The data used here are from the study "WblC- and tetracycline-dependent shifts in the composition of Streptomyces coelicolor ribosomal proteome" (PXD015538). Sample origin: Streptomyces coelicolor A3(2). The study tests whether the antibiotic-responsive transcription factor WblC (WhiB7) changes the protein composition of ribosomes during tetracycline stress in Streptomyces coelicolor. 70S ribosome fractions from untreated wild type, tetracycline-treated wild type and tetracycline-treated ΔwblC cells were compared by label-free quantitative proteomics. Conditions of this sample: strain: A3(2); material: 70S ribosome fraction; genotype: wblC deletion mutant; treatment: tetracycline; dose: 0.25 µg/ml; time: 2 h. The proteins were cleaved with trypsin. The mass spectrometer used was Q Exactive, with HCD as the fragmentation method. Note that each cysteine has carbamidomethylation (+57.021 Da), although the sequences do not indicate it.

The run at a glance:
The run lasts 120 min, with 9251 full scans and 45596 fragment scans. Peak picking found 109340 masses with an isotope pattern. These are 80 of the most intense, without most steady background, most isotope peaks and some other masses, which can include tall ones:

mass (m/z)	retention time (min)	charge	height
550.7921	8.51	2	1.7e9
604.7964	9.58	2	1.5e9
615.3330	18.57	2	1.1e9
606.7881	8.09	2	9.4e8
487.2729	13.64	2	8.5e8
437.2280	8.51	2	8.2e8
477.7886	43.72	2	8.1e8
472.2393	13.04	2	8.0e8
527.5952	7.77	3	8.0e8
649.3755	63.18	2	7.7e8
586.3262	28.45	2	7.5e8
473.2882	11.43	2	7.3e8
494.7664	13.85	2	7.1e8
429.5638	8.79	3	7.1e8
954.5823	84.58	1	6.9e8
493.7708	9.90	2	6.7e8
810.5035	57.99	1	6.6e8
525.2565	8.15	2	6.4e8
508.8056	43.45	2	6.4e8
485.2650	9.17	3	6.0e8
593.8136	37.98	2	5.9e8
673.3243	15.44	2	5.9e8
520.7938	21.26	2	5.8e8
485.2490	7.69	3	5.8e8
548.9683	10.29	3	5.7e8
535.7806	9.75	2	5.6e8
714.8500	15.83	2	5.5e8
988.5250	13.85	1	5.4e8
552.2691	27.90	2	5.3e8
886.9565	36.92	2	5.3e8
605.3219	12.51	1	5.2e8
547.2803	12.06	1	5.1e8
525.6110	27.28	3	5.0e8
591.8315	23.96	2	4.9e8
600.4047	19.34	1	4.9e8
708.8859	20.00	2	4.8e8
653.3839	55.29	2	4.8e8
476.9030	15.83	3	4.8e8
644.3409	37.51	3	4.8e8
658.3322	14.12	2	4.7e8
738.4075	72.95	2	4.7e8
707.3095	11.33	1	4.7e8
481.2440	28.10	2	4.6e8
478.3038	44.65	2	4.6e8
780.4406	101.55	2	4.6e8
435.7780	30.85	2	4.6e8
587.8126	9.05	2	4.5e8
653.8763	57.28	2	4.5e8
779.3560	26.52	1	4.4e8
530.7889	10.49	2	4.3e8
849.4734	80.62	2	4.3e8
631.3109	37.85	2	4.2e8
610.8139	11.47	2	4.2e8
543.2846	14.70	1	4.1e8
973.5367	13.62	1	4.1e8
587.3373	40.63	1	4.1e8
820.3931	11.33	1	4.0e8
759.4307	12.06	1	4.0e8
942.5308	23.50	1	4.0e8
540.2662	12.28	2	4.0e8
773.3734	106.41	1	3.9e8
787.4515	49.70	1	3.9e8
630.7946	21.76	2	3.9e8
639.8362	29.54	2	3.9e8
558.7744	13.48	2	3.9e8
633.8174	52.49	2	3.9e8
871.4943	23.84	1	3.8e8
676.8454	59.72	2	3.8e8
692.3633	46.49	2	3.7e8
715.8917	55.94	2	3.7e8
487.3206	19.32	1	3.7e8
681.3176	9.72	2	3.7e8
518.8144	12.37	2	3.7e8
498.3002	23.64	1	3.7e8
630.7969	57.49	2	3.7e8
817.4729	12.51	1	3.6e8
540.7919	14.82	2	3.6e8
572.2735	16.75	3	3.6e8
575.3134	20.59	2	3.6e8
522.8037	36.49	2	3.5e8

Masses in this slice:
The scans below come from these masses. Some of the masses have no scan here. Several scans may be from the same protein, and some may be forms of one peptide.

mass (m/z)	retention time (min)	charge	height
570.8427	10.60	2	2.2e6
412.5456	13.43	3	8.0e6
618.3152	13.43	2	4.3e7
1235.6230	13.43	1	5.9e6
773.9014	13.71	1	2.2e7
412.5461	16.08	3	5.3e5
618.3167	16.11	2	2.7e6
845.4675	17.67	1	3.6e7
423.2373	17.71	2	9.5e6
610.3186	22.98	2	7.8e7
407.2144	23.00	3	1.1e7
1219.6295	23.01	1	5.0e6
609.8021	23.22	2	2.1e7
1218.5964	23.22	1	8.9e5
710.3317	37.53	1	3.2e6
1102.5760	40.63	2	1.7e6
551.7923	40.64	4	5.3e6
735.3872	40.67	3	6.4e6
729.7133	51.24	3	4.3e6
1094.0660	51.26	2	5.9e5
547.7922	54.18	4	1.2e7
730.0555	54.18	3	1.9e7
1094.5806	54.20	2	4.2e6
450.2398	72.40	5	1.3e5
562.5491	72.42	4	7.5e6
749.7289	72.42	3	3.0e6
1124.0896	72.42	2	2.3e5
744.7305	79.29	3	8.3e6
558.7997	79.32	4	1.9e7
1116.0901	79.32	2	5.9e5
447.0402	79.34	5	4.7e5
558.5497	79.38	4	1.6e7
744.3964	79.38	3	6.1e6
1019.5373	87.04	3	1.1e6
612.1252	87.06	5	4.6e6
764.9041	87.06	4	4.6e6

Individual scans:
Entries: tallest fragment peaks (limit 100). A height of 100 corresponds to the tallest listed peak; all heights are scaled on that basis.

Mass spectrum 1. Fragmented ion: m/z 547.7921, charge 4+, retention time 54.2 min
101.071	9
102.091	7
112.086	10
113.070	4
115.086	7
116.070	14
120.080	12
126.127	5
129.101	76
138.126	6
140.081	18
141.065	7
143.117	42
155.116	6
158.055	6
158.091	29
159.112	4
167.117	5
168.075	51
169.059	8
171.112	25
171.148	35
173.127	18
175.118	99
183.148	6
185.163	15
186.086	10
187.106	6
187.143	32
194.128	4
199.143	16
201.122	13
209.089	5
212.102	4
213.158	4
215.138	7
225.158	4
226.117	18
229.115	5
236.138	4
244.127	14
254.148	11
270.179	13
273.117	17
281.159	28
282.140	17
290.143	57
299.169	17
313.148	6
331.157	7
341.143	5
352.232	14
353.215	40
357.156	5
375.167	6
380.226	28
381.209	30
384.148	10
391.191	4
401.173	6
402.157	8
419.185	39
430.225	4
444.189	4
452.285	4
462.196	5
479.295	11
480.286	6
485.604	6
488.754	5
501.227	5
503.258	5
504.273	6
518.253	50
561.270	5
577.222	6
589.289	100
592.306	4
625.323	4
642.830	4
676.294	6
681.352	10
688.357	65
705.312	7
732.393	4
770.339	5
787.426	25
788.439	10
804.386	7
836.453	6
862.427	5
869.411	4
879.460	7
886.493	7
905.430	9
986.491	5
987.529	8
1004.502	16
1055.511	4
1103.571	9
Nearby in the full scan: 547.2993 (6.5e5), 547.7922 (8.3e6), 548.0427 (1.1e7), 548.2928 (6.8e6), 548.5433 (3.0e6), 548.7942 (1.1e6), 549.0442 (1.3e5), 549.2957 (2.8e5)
Hits:
- QGLVVSDKMDKTVVVAVEDR (99%)
Protein: Small ribosomal subunit protein uS17 (rpsQ, Q9L0D1)
Annotation: a1 at 101.071, R-NH3 immonium at 112.086, int. GL-CO at 143.117, a2 at 158.091, int. VS-CO at 159.112, b2-H2O at 168.075, b2-NH3 at 169.059, int. GL at 171.112, int. VV-CO at 171.148, int. TV-CO at 173.127, y1 at 175.118, int. LV-CO at 185.163, b2 at 186.086, int. VS at 187.106, int. VV at 199.143, int. TV at 201.122, int. LV at 213.158, int. VE at 229.115, int. DK at 244.127, int. GLV at 270.179, y2-NH3 at 273.117, b3-H2O at 281.159, b3-NH3 at 282.140, y2 at 290.143, b3 at 299.169, int. SDK-H2O at 313.148, int. SDK at 331.157, int. DKM at 375.167, b4-H2O at 380.226, b4-NH3 at 381.209, y3-H2O at 401.173, y3-NH3 at 402.157, y3 at 419.185, int. VSDK at 430.225, int. SDKM at 462.196, b5-H2O at 479.295, y4-NH3 at 501.227, int. KMDK at 503.258, y4 at 518.253, y5 at 589.289, b11-H2O 2+ at 592.306, b12-H2O 2+ at 642.830, y12 2+ at 681.352, y6 at 688.357, y7 at 787.426, y8 at 886.493, b10-H2O at 1055.511

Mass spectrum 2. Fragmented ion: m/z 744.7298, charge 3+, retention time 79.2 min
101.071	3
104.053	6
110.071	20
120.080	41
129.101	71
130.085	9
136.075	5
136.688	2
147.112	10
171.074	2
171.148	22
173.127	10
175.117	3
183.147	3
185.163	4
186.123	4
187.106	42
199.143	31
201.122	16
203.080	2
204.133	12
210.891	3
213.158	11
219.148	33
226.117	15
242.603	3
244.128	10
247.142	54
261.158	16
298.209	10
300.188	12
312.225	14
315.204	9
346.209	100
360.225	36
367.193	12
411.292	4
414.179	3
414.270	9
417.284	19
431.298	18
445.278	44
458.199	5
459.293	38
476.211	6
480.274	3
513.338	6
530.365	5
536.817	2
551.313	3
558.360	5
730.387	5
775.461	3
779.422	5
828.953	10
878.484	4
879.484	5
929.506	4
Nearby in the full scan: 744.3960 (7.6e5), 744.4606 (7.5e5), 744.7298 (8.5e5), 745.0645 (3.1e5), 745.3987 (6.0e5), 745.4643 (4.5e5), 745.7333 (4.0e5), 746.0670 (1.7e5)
Hits:
- MDKTVVVAVEDRVTHALYGK isolated at M+1 (90%)
Protein: Small ribosomal subunit protein uS17 (rpsQ, Q9L0D1)
Annotation: M immonium at 104.053, H immonium at 110.071, y1-H2O at 129.101, y1-NH3 at 130.085, Y immonium at 136.075, y1 at 147.112, y2-H2O at 186.123, y2-NH3 at 187.106, y2 at 204.133, y3 at 367.193, b4-H2O at 458.199, b4 at 476.211, y4 at 480.274, y5 at 551.313, y14 2+ at 779.422, y15 2+ at 828.953, y16 2+ at 878.484

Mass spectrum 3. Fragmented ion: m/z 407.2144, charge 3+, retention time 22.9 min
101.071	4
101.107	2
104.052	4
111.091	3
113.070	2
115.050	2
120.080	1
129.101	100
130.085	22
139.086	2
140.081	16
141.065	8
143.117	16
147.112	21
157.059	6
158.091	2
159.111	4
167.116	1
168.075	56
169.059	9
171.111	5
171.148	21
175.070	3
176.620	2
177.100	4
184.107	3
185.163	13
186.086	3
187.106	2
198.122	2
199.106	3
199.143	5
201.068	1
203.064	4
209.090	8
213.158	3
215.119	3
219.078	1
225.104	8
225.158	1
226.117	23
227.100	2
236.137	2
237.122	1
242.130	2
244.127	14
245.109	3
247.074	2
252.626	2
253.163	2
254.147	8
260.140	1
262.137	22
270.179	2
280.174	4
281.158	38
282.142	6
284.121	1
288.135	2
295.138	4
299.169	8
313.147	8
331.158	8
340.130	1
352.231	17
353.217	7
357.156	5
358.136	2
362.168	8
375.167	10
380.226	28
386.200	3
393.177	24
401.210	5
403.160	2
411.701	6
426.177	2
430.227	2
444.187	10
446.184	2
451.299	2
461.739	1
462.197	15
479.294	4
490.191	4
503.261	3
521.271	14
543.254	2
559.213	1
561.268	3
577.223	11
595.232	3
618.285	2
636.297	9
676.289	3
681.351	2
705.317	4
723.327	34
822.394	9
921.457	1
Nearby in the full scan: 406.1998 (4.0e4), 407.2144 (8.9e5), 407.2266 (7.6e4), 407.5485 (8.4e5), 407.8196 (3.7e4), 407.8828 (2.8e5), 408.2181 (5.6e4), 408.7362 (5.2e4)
Hits:
- QGLVVSDKMDK (99%)
Protein: Small ribosomal subunit protein uS17 (rpsQ, Q9L0D1)
Annotation: a1 at 101.071, K immonium at 101.107, M immonium at 104.052, y1-H2O at 129.101, y1-NH3 at 130.085, int. GL-CO at 143.117, y1 at 147.112, a2 at 158.091, int. VS-CO at 159.111, b2-H2O at 168.075, b2-NH3 at 169.059, int. GL at 171.111, int. VV-CO at 171.148, int. SD-CO at 175.070, int. LV-CO at 185.163, b2 at 186.086, int. VS at 187.106, int. VV at 199.143, int. SD at 203.064, int. LV at 213.158, int. MD-CO at 219.078, y2-H2O at 244.127, y2-NH3 at 245.109, int. MD at 247.074, y4-NH3 2+ at 252.626, int. KM at 260.140, y2 at 262.137, int. GLV at 270.179, b3-H2O at 281.158, b3-NH3 at 282.142, b3 at 299.169, int. SDK-H2O at 313.147, int. SDK at 331.158, y6 2+ at 362.168, y3-H2O at 375.167, b4-H2O at 380.226, y3 at 393.177, precursor-H2O 3+ at 401.210, y7 2+ at 411.701, int. VSDK at 430.227, int. SDKM at 462.197, b5-H2O at 479.294, int. DKMD at 490.191, y4-H2O at 503.261, y4 at 521.271, y5-H2O at 618.285, y5 at 636.297, b7-H2O at 681.351, y6-H2O at 705.317, y6 at 723.327, y7 at 822.394, y8 at 921.457

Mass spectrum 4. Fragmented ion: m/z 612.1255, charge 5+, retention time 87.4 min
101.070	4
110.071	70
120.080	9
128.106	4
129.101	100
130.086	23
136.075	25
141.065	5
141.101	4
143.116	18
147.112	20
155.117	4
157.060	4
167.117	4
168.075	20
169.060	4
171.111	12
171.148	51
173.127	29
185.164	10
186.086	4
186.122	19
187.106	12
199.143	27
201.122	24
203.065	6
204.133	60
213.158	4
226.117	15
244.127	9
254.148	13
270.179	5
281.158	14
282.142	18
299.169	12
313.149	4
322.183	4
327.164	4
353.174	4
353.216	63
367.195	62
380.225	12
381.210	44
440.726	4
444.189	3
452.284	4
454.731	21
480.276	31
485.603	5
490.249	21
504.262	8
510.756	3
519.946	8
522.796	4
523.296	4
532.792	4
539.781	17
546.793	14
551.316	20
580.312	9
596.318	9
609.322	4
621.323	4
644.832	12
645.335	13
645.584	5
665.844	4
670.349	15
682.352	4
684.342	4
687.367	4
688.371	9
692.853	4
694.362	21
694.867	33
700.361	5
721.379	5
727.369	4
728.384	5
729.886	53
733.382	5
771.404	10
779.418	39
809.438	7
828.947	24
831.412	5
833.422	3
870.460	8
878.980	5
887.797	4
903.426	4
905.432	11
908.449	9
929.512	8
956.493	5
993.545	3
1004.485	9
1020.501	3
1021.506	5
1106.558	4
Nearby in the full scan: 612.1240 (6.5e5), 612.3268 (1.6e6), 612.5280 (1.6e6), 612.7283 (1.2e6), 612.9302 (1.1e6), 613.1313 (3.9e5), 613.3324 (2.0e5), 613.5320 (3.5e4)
Hits:
- (-17.03)-QGLVVSDKM(+15.99)DKTVVVAVEDRVTHALYGK (99%)
Protein: Small ribosomal subunit protein uS17 (rpsQ, Q9L0D1)
Annotation: Q immonium at 101.070, H immonium at 110.071, y1-H2O at 129.101, y1-NH3 at 130.086, Y immonium at 136.075, a2 at 141.065, int. GL-CO at 143.116, y1 at 147.112, b2 at 169.060, int. GL at 171.111, int. VV-CO at 171.148, int. TV-CO at 173.127, int. LV-CO at 185.164, y2-H2O at 186.122, y2-NH3 at 187.106, int. VV at 199.143, int. TV at 201.122, int. SD at 203.065, y2 at 204.133, int. LV at 213.158, int. DK at 244.127, a3 at 254.148, int. GLV at 270.179, b3 at 282.142, int. HAL at 322.183, a4 at 353.216, y3 at 367.195, b4 at 381.210, a5 at 452.284, b5 at 480.276, y14 3+ at 519.946, y9 2+ at 522.796, y9 2+ M+1 at 523.296, y5 at 551.316, y10 2+ at 580.312, y11 2+ at 644.832, y11 2+ M+1 at 645.335, y6 at 688.371, y12 2+ at 694.362, y12 2+ M+1 at 694.867, y13-NH3 2+ at 721.379, y13 2+ at 729.886, y7-H2O at 771.404, y14 2+ at 779.418, y15 2+ at 828.947

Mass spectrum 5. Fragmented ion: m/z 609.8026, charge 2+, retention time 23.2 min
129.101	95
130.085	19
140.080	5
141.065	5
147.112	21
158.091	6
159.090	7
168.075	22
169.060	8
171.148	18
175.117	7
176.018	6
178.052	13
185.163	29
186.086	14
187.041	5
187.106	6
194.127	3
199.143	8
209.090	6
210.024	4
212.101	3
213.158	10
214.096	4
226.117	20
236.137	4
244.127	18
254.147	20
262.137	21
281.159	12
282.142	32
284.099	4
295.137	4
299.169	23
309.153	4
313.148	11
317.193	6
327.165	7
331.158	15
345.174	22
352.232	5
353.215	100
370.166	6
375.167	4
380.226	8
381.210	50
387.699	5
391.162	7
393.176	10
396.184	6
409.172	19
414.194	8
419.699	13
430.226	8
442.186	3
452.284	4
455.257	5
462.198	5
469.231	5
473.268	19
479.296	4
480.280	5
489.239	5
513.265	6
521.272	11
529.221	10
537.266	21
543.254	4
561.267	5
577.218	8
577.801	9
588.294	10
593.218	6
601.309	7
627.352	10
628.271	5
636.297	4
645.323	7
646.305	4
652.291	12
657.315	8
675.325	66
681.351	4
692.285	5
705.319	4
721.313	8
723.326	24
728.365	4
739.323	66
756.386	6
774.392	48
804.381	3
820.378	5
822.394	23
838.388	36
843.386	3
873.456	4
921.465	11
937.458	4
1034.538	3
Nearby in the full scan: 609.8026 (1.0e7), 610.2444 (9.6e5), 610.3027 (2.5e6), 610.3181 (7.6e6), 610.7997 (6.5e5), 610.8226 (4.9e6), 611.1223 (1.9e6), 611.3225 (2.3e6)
Compared with scan 4, this peptide measures about 1838.00 Da lighter. The peaks in common include that scan's b2, b3, b4, b5 and y1.
Hits:
- (-17.03)-QGLVVSDKM(+15.99)DK (99%)
Protein: Small ribosomal subunit protein uS17 (rpsQ, Q9L0D1)
Annotation: y1-H2O at 129.101, y1-NH3 at 130.085, a2 at 141.065, y1 at 147.112, b2 at 169.060, y2-H2O at 244.127, a3 at 254.147, y2 at 262.137, b3 at 282.142, int. SDK-H2O at 313.148, int. SDK at 331.158, y3-CH4SO at 345.174, a4 at 353.215, y6 2+ at 370.166, b4 at 381.210, y7-CH4SO 2+ at 387.699, y3-H2O at 391.162, y3 at 409.172, y7 2+ at 419.699, int. VSDK at 430.226, a5 at 452.284, y8 2+ at 469.231, y4-CH4SO at 473.268, b5 at 480.280, y4 at 537.266, precursor-CH4SO 2+ at 577.801, y5-CH4SO at 588.294, y5 at 652.291, y6-CH4SO at 675.325, y6-H2O at 721.313, y6 at 739.323, y7-CH4SO at 774.392, y7-H2O at 820.378, y7 at 838.388, y8-CH4SO at 873.456, y8 at 937.458

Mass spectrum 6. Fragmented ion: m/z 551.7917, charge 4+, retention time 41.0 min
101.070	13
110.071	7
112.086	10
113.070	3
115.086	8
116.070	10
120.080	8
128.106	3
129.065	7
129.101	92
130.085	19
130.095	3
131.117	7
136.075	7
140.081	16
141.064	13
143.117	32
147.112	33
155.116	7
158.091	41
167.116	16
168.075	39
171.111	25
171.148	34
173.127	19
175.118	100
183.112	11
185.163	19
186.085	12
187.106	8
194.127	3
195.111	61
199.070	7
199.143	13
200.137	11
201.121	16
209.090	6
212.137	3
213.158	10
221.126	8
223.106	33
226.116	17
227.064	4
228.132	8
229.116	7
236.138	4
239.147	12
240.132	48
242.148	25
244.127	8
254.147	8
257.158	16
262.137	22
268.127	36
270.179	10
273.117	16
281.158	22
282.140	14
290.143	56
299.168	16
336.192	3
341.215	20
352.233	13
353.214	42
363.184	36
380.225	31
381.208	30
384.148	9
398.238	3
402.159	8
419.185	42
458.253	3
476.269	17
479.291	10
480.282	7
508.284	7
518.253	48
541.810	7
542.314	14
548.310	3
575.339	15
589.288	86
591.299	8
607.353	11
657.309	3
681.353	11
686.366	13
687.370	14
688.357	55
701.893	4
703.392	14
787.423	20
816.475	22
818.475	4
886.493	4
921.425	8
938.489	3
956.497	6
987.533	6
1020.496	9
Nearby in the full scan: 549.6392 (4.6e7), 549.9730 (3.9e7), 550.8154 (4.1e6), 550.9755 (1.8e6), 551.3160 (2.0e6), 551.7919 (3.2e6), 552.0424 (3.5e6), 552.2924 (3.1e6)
Relative to scan 1, this peptide measures about 16.00 Da heavier. Recurring here: that scan's y1, y2, y3, y4, y5, y6, y7 and y8.
Hits:
- QGLVVSDKM(+15.99)DKTVVVAVEDR (99%)
Protein: Small ribosomal subunit protein uS17 (rpsQ, Q9L0D1)
Annotation: a1 at 101.070, R-NH3 immonium at 112.086, a2 at 158.091, b2-H2O at 168.075, y1 at 175.118, b2 at 186.085, int. GLV at 270.179, y2-NH3 at 273.117, b3-H2O at 281.158, b3-NH3 at 282.140, y2 at 290.143, b3 at 299.168, b4-H2O at 380.225, b4-NH3 at 381.208, b4 at 398.238, y3-NH3 at 402.159, y3 at 419.185, b5-H2O at 479.291, b5-NH3 at 480.282, y4 at 518.253, y5 at 589.288, b7-H2O at 681.353, y6 at 688.357, y7 at 787.423, y8 at 886.493, y9 at 987.533

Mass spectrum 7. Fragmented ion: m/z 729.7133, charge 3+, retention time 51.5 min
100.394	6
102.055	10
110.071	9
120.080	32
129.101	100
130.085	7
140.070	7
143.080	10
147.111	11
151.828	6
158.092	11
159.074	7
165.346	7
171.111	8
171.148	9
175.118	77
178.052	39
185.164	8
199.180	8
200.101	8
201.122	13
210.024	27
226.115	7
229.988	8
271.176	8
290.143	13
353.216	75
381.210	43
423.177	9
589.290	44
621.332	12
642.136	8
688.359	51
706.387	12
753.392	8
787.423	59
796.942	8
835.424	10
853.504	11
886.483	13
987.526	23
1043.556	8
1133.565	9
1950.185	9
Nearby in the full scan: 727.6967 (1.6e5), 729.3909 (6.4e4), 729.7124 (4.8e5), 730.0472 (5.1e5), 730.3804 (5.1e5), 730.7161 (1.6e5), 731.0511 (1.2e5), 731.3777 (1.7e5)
Relative to scan 6, this peptide measures about 17.02 Da lighter. Recurring here: that scan's y1, y2, y5, y6, y7, y8 and y9. Shifted by that mass: that scan's b4 to 381.210.
Hits:
- (-17.03)-QGLVVSDKM(+15.99)DKTVVVAVEDR (90%)
Protein: Small ribosomal subunit protein uS17 (rpsQ, Q9L0D1)
Annotation: E immonium at 102.055, y1-NH3 at 158.092, y1 at 175.118, y2 at 290.143, a4 at 353.216, b4 at 381.210, y5 at 589.290, y6 at 688.359, y13 2+ at 753.392, y7 at 787.423, y8 at 886.483, y9 at 987.526

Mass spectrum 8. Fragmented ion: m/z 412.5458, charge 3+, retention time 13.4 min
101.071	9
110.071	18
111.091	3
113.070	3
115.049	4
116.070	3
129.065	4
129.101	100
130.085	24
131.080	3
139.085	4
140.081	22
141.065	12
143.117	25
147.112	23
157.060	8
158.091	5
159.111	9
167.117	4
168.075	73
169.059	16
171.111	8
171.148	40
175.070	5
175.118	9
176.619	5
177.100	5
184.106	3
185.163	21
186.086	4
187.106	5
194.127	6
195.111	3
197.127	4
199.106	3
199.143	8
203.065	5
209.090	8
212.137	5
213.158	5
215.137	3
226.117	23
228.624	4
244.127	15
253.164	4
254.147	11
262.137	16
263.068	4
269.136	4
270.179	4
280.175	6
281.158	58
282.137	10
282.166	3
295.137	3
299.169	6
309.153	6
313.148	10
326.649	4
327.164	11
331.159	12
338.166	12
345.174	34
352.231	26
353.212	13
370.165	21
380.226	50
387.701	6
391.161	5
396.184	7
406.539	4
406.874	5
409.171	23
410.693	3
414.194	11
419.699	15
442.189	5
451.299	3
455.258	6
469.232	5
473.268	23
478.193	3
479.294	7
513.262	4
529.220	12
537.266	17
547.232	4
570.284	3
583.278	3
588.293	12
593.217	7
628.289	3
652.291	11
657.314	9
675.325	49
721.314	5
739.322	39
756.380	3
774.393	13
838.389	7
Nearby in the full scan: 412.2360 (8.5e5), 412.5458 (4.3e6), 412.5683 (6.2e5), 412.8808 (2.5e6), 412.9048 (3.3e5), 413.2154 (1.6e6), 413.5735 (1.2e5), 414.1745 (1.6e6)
Compared with scan 3, this peptide measures about 15.99 Da heavier. Shared peaks include scan 3's b2, b3, y1 and y2. Moved by the same mass, divided by the ion's charge: scan 3's y3 to 409.171, y4 to 537.266, y5 to 652.291, y6 to 739.322, y6 2+ to 370.165.
Hits:
- QGLVVSDKM(+15.99)DK (99%)
Protein: Small ribosomal subunit protein uS17 (rpsQ, Q9L0D1)
Annotation: a1 at 101.071, y1-H2O at 129.101, y1-NH3 at 130.085, y1 at 147.112, a2 at 158.091, b2-H2O at 168.075, b2-NH3 at 169.059, b2 at 186.086, y2-H2O at 244.127, y2 at 262.137, y4 2+ at 269.136, int. GLV at 270.179, b3-H2O at 281.158, b3 at 299.169, int. SDK-H2O at 313.148, y5 2+ at 326.649, int. SDK at 331.159, y6-CH4SO 2+ at 338.166, y3-CH4SO at 345.174, y6 2+ at 370.165, b4-H2O at 380.226, y7-CH4SO 2+ at 387.701, y3-H2O at 391.161, precursor-H2O 3+ at 406.539, precursor-H2O 3+ M+1 at 406.874, y3 at 409.171, y7-H2O 2+ at 410.693, y7 2+ at 419.699, y8 2+ at 469.232, y4-CH4SO at 473.268, int. SDKM(+15.99) at 478.193, b5-H2O at 479.294, y4 at 537.266, y5-CH4SO at 588.293, y5 at 652.291, y6-CH4SO at 675.325, y6-H2O at 721.314, y6 at 739.322, y7-CH4SO at 774.393, y7 at 838.389

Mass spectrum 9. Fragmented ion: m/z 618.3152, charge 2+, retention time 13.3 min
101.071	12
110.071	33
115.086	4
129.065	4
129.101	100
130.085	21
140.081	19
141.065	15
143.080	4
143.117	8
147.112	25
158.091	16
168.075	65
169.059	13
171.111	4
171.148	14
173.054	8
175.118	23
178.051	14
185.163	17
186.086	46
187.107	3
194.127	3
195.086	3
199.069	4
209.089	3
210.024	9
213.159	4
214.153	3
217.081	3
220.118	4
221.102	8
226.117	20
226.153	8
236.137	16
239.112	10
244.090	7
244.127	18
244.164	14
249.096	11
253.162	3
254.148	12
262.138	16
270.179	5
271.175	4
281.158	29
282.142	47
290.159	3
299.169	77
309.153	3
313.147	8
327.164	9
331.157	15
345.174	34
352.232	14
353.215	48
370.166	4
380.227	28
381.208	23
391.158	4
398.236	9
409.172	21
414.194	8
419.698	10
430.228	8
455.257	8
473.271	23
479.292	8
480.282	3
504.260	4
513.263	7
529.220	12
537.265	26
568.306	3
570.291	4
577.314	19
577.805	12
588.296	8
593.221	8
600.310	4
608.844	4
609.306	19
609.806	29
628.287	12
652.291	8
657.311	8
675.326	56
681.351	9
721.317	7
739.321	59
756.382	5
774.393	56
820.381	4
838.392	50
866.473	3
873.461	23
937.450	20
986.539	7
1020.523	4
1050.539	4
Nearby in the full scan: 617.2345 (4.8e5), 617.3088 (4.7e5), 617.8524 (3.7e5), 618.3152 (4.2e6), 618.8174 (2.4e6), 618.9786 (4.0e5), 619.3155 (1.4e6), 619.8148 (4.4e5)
Same neutral mass as scan 8, in a different charge state and at about the same time. Shared peaks include that scan's y2, y3, y4, y5, y6, y6 2+, y7 and y7 2+.
Hits:
- QGLVVSDKM(+15.99)DK (99%)
Protein: Small ribosomal subunit protein uS17 (rpsQ, Q9L0D1)
Annotation: a1 at 101.071, y1-H2O at 129.101, y1-NH3 at 130.085, int. GL-CO at 143.117, y1 at 147.112, a2 at 158.091, b2-H2O at 168.075, b2-NH3 at 169.059, int. GL at 171.111, int. LV-CO at 185.163, b2 at 186.086, int. VS at 187.107, int. LV at 213.159, y2-H2O at 244.127, y2 at 262.138, int. GLV at 270.179, a3 at 271.175, b3-H2O at 281.158, b3-NH3 at 282.142, b3 at 299.169, int. SDK-H2O at 313.147, int. SDK at 331.157, y3-CH4SO at 345.174, y6 2+ at 370.166, b4-H2O at 380.227, b4-NH3 at 381.208, y3-H2O at 391.158, b4 at 398.236, y3 at 409.172, y7 2+ at 419.698, int. VSDK at 430.228, y4-CH4SO at 473.271, b5-H2O at 479.292, b5-NH3 at 480.282, y4 at 537.265, y5-CH4SO at 588.296, precursor-H2O 2+ at 609.306, precursor-NH3 2+ at 609.806, y5 at 652.291, y6-CH4SO at 675.326, b7-H2O at 681.351, y6-H2O at 721.317, y6 at 739.321, y7-CH4SO at 774.393, y7-H2O at 820.381, y7 at 838.392, y8-CH4SO at 873.461, y8 at 937.450, y9-CH4SO at 986.539, y9 at 1050.539

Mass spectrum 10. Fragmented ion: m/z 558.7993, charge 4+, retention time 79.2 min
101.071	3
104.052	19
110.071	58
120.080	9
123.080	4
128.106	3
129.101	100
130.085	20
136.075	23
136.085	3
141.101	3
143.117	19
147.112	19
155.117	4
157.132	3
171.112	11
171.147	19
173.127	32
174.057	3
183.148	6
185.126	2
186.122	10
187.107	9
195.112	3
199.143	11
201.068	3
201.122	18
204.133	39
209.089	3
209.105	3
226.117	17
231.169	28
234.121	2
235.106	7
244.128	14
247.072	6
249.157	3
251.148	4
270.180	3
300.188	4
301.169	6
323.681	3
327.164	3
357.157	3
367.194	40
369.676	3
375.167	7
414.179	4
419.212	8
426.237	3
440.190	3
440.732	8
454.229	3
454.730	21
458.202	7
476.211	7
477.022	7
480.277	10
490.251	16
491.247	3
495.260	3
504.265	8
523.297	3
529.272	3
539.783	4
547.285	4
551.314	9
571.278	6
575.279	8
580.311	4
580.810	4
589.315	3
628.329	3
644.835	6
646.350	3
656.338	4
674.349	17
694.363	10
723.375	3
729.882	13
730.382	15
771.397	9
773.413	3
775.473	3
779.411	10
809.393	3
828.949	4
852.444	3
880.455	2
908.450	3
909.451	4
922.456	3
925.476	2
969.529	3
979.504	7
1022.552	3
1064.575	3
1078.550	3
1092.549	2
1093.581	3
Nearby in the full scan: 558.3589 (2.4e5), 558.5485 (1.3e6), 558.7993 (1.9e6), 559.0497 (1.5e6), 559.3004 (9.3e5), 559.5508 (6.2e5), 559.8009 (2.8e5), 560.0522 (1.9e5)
Hits:
- MDKTVVVAVEDRVTHALYGK isolated at M+1 (99%)
Protein: Small ribosomal subunit protein uS17 (rpsQ, Q9L0D1)
Annotation: M immonium at 104.052, H immonium at 110.071, y1-H2O at 129.101, y1-NH3 at 130.085, Y immonium at 136.075, y1 at 147.112, y2-H2O at 186.122, y2-NH3 at 187.107, y2 at 204.133, b2 at 247.072, int. VVA at 270.180, int. TVV at 300.188, b3-H2O at 357.157, y3 at 367.194, b3 at 375.167, b4-H2O at 458.202, b4 at 476.211, y4 at 480.277, a5 at 547.285, y5 at 551.314, b5 at 575.279, y10 2+ at 580.311, y10 2+ M+1 at 580.810, y11 2+ at 644.835, a6 at 646.350, b6-H2O at 656.338, b6 at 674.349, y12 2+ at 694.363, y13 2+ at 729.882, y13 2+ M+1 at 730.382, b7 at 773.413, y14 2+ at 779.411, y15 2+ at 828.949

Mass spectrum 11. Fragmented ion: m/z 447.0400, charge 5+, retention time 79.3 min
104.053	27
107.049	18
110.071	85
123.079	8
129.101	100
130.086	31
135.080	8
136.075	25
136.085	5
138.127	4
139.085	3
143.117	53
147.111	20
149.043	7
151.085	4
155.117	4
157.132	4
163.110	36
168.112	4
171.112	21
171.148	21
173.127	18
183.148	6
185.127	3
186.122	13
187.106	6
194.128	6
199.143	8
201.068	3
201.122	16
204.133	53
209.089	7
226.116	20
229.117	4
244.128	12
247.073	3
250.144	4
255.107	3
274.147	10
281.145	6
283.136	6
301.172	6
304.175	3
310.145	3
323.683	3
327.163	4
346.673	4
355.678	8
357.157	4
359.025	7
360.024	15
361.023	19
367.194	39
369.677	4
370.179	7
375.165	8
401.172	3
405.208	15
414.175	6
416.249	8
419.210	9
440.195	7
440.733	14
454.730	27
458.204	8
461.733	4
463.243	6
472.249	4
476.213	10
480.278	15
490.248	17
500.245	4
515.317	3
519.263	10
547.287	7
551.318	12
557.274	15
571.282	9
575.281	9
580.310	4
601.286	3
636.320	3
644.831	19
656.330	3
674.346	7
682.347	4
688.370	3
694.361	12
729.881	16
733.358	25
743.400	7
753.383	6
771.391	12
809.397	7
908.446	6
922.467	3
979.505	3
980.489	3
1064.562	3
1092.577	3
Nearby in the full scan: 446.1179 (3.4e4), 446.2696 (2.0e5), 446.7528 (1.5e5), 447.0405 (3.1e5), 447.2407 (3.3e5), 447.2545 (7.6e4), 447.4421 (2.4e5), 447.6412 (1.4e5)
Compared with scan 4, the neutral mass is about 825.43 Da lighter. The peaks in common include scan 4's y2, y3, y5, y6, y10 2+, y11 2+, y12 2+ and y13 2+.
Hits:
- MDKTVVVAVEDRVTHALYGK (99%)
Protein: Small ribosomal subunit protein uS17 (rpsQ, Q9L0D1)
Annotation: M immonium at 104.053, H immonium at 110.071, y1-H2O at 129.101, y1-NH3 at 130.086, Y immonium at 136.075, y1 at 147.111, y2-H2O at 186.122, y2-NH3 at 187.106, y2 at 204.133, b2 at 247.073, b3-H2O at 357.157, y3 at 367.194, b3 at 375.165, int. EDR at 401.172, int. ALYG at 405.208, b4-H2O at 458.204, y12 3+ at 463.243, int. DRVT at 472.249, b4 at 476.213, y4 at 480.278, int. VEDR at 500.245, a5 at 547.287, y5 at 551.318, b5-H2O at 557.274, b5 at 575.281, y10 2+ at 580.310, y11-NH3 2+ at 636.320, y11 2+ at 644.831, b6 at 674.346, y6 at 688.370, y12 2+ at 694.361, y13 2+ at 729.881

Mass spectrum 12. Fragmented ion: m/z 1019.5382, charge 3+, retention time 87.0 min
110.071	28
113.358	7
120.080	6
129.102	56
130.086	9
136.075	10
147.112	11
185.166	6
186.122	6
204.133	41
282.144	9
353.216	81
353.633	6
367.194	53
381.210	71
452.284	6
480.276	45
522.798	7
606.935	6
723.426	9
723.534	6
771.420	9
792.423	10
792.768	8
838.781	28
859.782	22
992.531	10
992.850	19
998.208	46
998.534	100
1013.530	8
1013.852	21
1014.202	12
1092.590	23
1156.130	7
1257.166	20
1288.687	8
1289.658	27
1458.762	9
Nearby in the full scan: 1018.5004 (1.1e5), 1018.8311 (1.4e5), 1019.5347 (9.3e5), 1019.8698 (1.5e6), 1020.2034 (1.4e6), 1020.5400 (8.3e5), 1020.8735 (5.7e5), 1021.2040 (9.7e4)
Same neutral mass as scan 4, in a different charge state and at about the same time. Shared peaks include scan 4's b3, b4, b5, y1, y2, y3 and y9 2+.
Hits:
- (-17.03)-QGLVVSDKM(+15.99)DKTVVVAVEDRVTHALYGK (90%)
Protein: Small ribosomal subunit protein uS17 (rpsQ, Q9L0D1)
Annotation: H immonium at 110.071, y1-H2O at 129.102, y1-NH3 at 130.086, Y immonium at 136.075, y1 at 147.112, y2-H2O at 186.122, y2 at 204.133, b3 at 282.144, a4 at 353.216, y3 at 367.194, b4 at 381.210, a5 at 452.284, b5 at 480.276, y9 2+ at 522.798, b8-H2O at 792.423, precursor-H2O 3+ at 1013.530, precursor-NH3 3+ at 1013.852, y13 at 1458.762

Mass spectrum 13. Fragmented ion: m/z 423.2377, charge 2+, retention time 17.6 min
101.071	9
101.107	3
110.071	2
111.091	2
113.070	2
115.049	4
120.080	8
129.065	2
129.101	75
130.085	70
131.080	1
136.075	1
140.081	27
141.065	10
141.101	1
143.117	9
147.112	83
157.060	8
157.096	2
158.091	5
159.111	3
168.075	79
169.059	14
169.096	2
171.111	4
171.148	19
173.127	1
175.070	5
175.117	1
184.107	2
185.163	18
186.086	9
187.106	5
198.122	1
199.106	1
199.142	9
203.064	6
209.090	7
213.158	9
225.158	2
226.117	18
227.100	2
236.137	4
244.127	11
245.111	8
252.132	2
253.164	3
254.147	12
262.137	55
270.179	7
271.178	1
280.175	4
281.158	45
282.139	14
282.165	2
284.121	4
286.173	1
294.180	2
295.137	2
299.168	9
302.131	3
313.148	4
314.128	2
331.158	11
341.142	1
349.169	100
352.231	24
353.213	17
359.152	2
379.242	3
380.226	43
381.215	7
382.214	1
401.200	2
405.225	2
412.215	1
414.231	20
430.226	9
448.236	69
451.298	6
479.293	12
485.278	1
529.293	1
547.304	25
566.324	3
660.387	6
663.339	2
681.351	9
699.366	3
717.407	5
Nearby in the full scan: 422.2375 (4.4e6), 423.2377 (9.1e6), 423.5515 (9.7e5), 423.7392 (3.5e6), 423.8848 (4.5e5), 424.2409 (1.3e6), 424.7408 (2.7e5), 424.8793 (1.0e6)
Against scan 3, the neutral mass is about 374.16 Da lighter. Recurring here: scan 3's b2, b3, y1 and y2. Shifted by that mass: that scan's y6 to 349.169 (y3 here), y7 to 448.236 (y4 here), y8 to 547.304 (y5 here).
Hits:
- QGLVVSDK (99%)
Protein: Small ribosomal subunit protein uS17 (rpsQ, Q9L0D1)
Annotation: a1 at 101.071, K immonium at 101.107, y1-H2O at 129.101, y1-NH3 at 130.085, int. GL-CO at 143.117, y1 at 147.112, a2 at 158.091, int. VS-CO at 159.111, b2-H2O at 168.075, b2-NH3 at 169.059, int. VS-H2O at 169.096, int. GL at 171.111, int. VV-CO at 171.148, int. SD-CO at 175.070, int. LV-CO at 185.163, b2 at 186.086, int. VS at 187.106, int. VV at 199.142, int. SD at 203.064, int. LV at 213.158, y2-H2O at 244.127, y2-NH3 at 245.111, y2 at 262.137, int. GLV at 270.179, a3 at 271.178, b3-H2O at 281.158, b3-NH3 at 282.139, int. VSD-H2O at 284.121, int. VVS at 286.173, b3 at 299.168, int. VSD at 302.131, y3-H2O at 331.158, y3 at 349.169, b4-H2O at 380.226, int. VVSD at 401.200, precursor-H2O 2+ at 414.231, y4-H2O at 430.226, y4 at 448.236, b5-H2O at 479.293, y5-H2O at 529.293, y5 at 547.304, b6-H2O at 566.324, y6 at 660.387, b7-H2O at 681.351, b7 at 699.366, y7 at 717.407

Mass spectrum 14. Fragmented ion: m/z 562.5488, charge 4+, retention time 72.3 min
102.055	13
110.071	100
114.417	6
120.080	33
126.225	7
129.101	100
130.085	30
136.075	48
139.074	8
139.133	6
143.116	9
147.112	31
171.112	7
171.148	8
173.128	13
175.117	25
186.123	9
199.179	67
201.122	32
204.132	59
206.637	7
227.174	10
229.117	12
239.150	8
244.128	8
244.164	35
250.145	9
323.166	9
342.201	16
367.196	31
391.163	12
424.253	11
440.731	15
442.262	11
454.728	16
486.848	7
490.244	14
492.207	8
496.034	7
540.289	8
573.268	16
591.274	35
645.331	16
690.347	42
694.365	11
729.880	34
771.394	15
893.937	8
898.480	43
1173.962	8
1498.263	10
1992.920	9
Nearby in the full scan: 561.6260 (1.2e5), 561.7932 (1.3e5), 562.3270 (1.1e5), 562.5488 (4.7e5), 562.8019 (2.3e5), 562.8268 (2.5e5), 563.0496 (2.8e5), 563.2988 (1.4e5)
Against scan 11, the neutral mass is about 16.00 Da heavier. Shared peaks include scan 11's y1, y2, y3 and y12 2+. Moved by the same mass: that scan's b3 to 391.163, b4 to 492.207, b5 to 591.274, b6 to 690.347.
Hits:
- M(+15.99)DKTVVVAVEDRVTHALYGK (90%)
Protein: Small ribosomal subunit protein uS17 (rpsQ, Q9L0D1)
Annotation: E immonium at 102.055, H immonium at 110.071, y1-H2O at 129.101, y1-NH3 at 130.085, Y immonium at 136.075, int. VA-CO at 143.116, y1 at 147.112, int. VA at 171.112, int. TV-CO at 173.128, y2-H2O at 186.123, int. TV at 201.122, y2 at 204.132, int. VE at 229.117, int. DK at 244.128, y3 at 367.196, b3 at 391.163, b4 at 492.207, b5-H2O at 573.268, b5 at 591.274, b6 at 690.347, y12 2+ at 694.365, b13 2+ at 729.880, b7-H2O at 771.394

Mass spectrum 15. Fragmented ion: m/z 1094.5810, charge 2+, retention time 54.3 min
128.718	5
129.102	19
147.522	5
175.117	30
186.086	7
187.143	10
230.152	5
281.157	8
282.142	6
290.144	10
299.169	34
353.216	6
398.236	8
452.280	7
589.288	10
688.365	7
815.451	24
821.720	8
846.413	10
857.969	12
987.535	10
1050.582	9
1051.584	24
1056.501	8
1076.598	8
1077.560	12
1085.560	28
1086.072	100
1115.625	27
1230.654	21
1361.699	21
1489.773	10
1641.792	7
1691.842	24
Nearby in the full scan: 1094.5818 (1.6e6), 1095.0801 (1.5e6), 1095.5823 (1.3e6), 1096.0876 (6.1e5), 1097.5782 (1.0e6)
The same neutral mass as scan 1, in a different charge state and at about the same time. Shared peaks include that scan's b2, b3, y1, y2, y5 and y6.
Hits:
- QGLVVSDKMDKTVVVAVEDR (99%)
Protein: Small ribosomal subunit protein uS17 (rpsQ, Q9L0D1)
Annotation: y1 at 175.117, b2 at 186.086, b3-H2O at 281.157, b3-NH3 at 282.142, y2 at 290.144, b3 at 299.169, b4 at 398.236, y5 at 589.288, y6 at 688.365, y9 at 987.535, b10-NH3 at 1056.501, precursor-H2O 2+ at 1085.560, precursor-NH3 2+ at 1086.072, y10 at 1115.625, y11 at 1230.654, y12 at 1361.699, y13 at 1489.773, y15 at 1691.842

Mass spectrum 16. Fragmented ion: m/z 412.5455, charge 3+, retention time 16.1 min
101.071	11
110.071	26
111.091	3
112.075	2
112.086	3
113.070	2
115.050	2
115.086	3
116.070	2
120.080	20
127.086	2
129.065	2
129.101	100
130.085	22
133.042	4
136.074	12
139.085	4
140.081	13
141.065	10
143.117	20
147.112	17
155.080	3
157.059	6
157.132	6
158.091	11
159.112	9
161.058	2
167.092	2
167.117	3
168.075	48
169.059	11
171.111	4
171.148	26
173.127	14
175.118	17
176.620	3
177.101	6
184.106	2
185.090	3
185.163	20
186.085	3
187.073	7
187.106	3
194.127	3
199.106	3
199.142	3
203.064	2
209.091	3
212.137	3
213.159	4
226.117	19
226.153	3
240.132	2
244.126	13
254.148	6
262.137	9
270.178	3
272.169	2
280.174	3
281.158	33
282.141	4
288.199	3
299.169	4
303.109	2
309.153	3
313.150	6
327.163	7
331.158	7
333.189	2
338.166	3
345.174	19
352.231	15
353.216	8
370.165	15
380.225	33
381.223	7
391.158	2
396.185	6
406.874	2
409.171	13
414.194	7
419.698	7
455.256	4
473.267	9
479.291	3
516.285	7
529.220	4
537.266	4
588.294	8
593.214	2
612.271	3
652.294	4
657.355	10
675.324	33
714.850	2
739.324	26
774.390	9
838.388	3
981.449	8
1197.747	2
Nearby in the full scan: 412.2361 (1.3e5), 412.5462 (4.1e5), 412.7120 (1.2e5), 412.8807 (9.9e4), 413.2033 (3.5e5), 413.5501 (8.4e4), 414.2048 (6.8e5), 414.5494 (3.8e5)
The same precursor as scan 8, but 3 min later. The peaks in common include that scan's y2, y3, y4, y5, y6, y6 2+, y7 and y7 2+.
Hits:
- QGLVVSDKM(+15.99)DK (99%)
Protein: Small ribosomal subunit protein uS17 (rpsQ, Q9L0D1)
Annotation: a1 at 101.071, y1-H2O at 129.101, y1-NH3 at 130.085, y1 at 147.112, a2 at 158.091, b2-H2O at 168.075, b2-NH3 at 169.059, b2 at 186.085, y2-H2O at 244.126, y2 at 262.137, int. GLV at 270.178, b3-H2O at 281.158, b3-NH3 at 282.141, b3 at 299.169, int. SDK-H2O at 313.150, int. SDK at 331.158, y6-CH4SO 2+ at 338.166, y3-CH4SO at 345.174, y6 2+ at 370.165, b4-H2O at 380.225, y3-H2O at 391.158, precursor-NH3 3+ at 406.874, y3 at 409.171, y7 2+ at 419.698, y4-CH4SO at 473.267, b5-H2O at 479.291, y4 at 537.266, y5-CH4SO at 588.294, y5 at 652.294, y6-CH4SO at 675.324, y6 at 739.324, y7-CH4SO at 774.390, y7 at 838.388

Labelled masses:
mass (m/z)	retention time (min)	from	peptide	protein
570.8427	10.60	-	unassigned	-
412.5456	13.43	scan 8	QGLVVSDKM(+15.99)DK	rpsQ
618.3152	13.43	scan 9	QGLVVSDKM(+15.99)DK	rpsQ
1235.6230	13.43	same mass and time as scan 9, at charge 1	QGLVVSDKM(+15.99)DK	rpsQ
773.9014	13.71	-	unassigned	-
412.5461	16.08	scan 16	QGLVVSDKM(+15.99)DK	rpsQ
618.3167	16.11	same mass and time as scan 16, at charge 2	QGLVVSDKM(+15.99)DK	rpsQ
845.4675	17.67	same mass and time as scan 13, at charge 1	QGLVVSDK	rpsQ
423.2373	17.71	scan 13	QGLVVSDK	rpsQ
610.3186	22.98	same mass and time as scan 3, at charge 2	QGLVVSDKMDK	rpsQ
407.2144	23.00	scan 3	QGLVVSDKMDK	rpsQ
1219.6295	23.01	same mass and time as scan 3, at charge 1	QGLVVSDKMDK	rpsQ
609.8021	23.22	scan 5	(-17.03)-QGLVVSDKM(+15.99)DK	rpsQ
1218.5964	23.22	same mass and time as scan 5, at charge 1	(-17.03)-QGLVVSDKM(+15.99)DK	rpsQ
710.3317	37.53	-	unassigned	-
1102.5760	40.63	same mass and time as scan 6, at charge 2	QGLVVSDKM(+15.99)DKTVVVAVEDR	rpsQ
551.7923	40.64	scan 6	QGLVVSDKM(+15.99)DKTVVVAVEDR	rpsQ
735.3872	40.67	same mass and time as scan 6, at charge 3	QGLVVSDKM(+15.99)DKTVVVAVEDR	rpsQ
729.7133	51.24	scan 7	(-17.03)-QGLVVSDKM(+15.99)DKTVVVAVEDR	rpsQ
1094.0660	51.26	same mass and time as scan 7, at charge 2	(-17.03)-QGLVVSDKM(+15.99)DKTVVVAVEDR	rpsQ
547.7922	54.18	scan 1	QGLVVSDKMDKTVVVAVEDR	rpsQ
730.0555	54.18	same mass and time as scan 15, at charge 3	QGLVVSDKMDKTVVVAVEDR	rpsQ
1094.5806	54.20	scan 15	QGLVVSDKMDKTVVVAVEDR	rpsQ
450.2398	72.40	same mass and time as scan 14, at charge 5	M(+15.99)DKTVVVAVEDRVTHALYGK	rpsQ
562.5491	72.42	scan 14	M(+15.99)DKTVVVAVEDRVTHALYGK	rpsQ
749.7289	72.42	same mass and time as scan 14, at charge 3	M(+15.99)DKTVVVAVEDRVTHALYGK	rpsQ
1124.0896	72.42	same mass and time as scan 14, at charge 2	M(+15.99)DKTVVVAVEDRVTHALYGK	rpsQ
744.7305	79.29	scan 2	MDKTVVVAVEDRVTHALYGK isolated at M+1	rpsQ
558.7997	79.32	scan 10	MDKTVVVAVEDRVTHALYGK isolated at M+1	rpsQ
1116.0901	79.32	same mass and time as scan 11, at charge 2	MDKTVVVAVEDRVTHALYGK	rpsQ
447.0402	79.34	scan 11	MDKTVVVAVEDRVTHALYGK	rpsQ
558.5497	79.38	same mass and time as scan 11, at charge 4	MDKTVVVAVEDRVTHALYGK	rpsQ
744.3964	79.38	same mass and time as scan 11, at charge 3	MDKTVVVAVEDRVTHALYGK	rpsQ
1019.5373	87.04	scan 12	(-17.03)-QGLVVSDKM(+15.99)DKTVVVAVEDRVTHALYGK	rpsQ
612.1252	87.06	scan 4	(-17.03)-QGLVVSDKM(+15.99)DKTVVVAVEDRVTHALYGK	rpsQ
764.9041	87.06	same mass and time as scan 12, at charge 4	(-17.03)-QGLVVSDKM(+15.99)DKTVVVAVEDRVTHALYGK	rpsQ

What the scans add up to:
- Scans 1, 2, 3, 4, 5, 6, 7, 8, 9, 10, 11, 12, 13, 14, 15 and 16: 5 peptides of Small ribosomal subunit protein uS17 (rpsQ, Q9L0D1). These scans cover residues 21-48 of its 95 residues.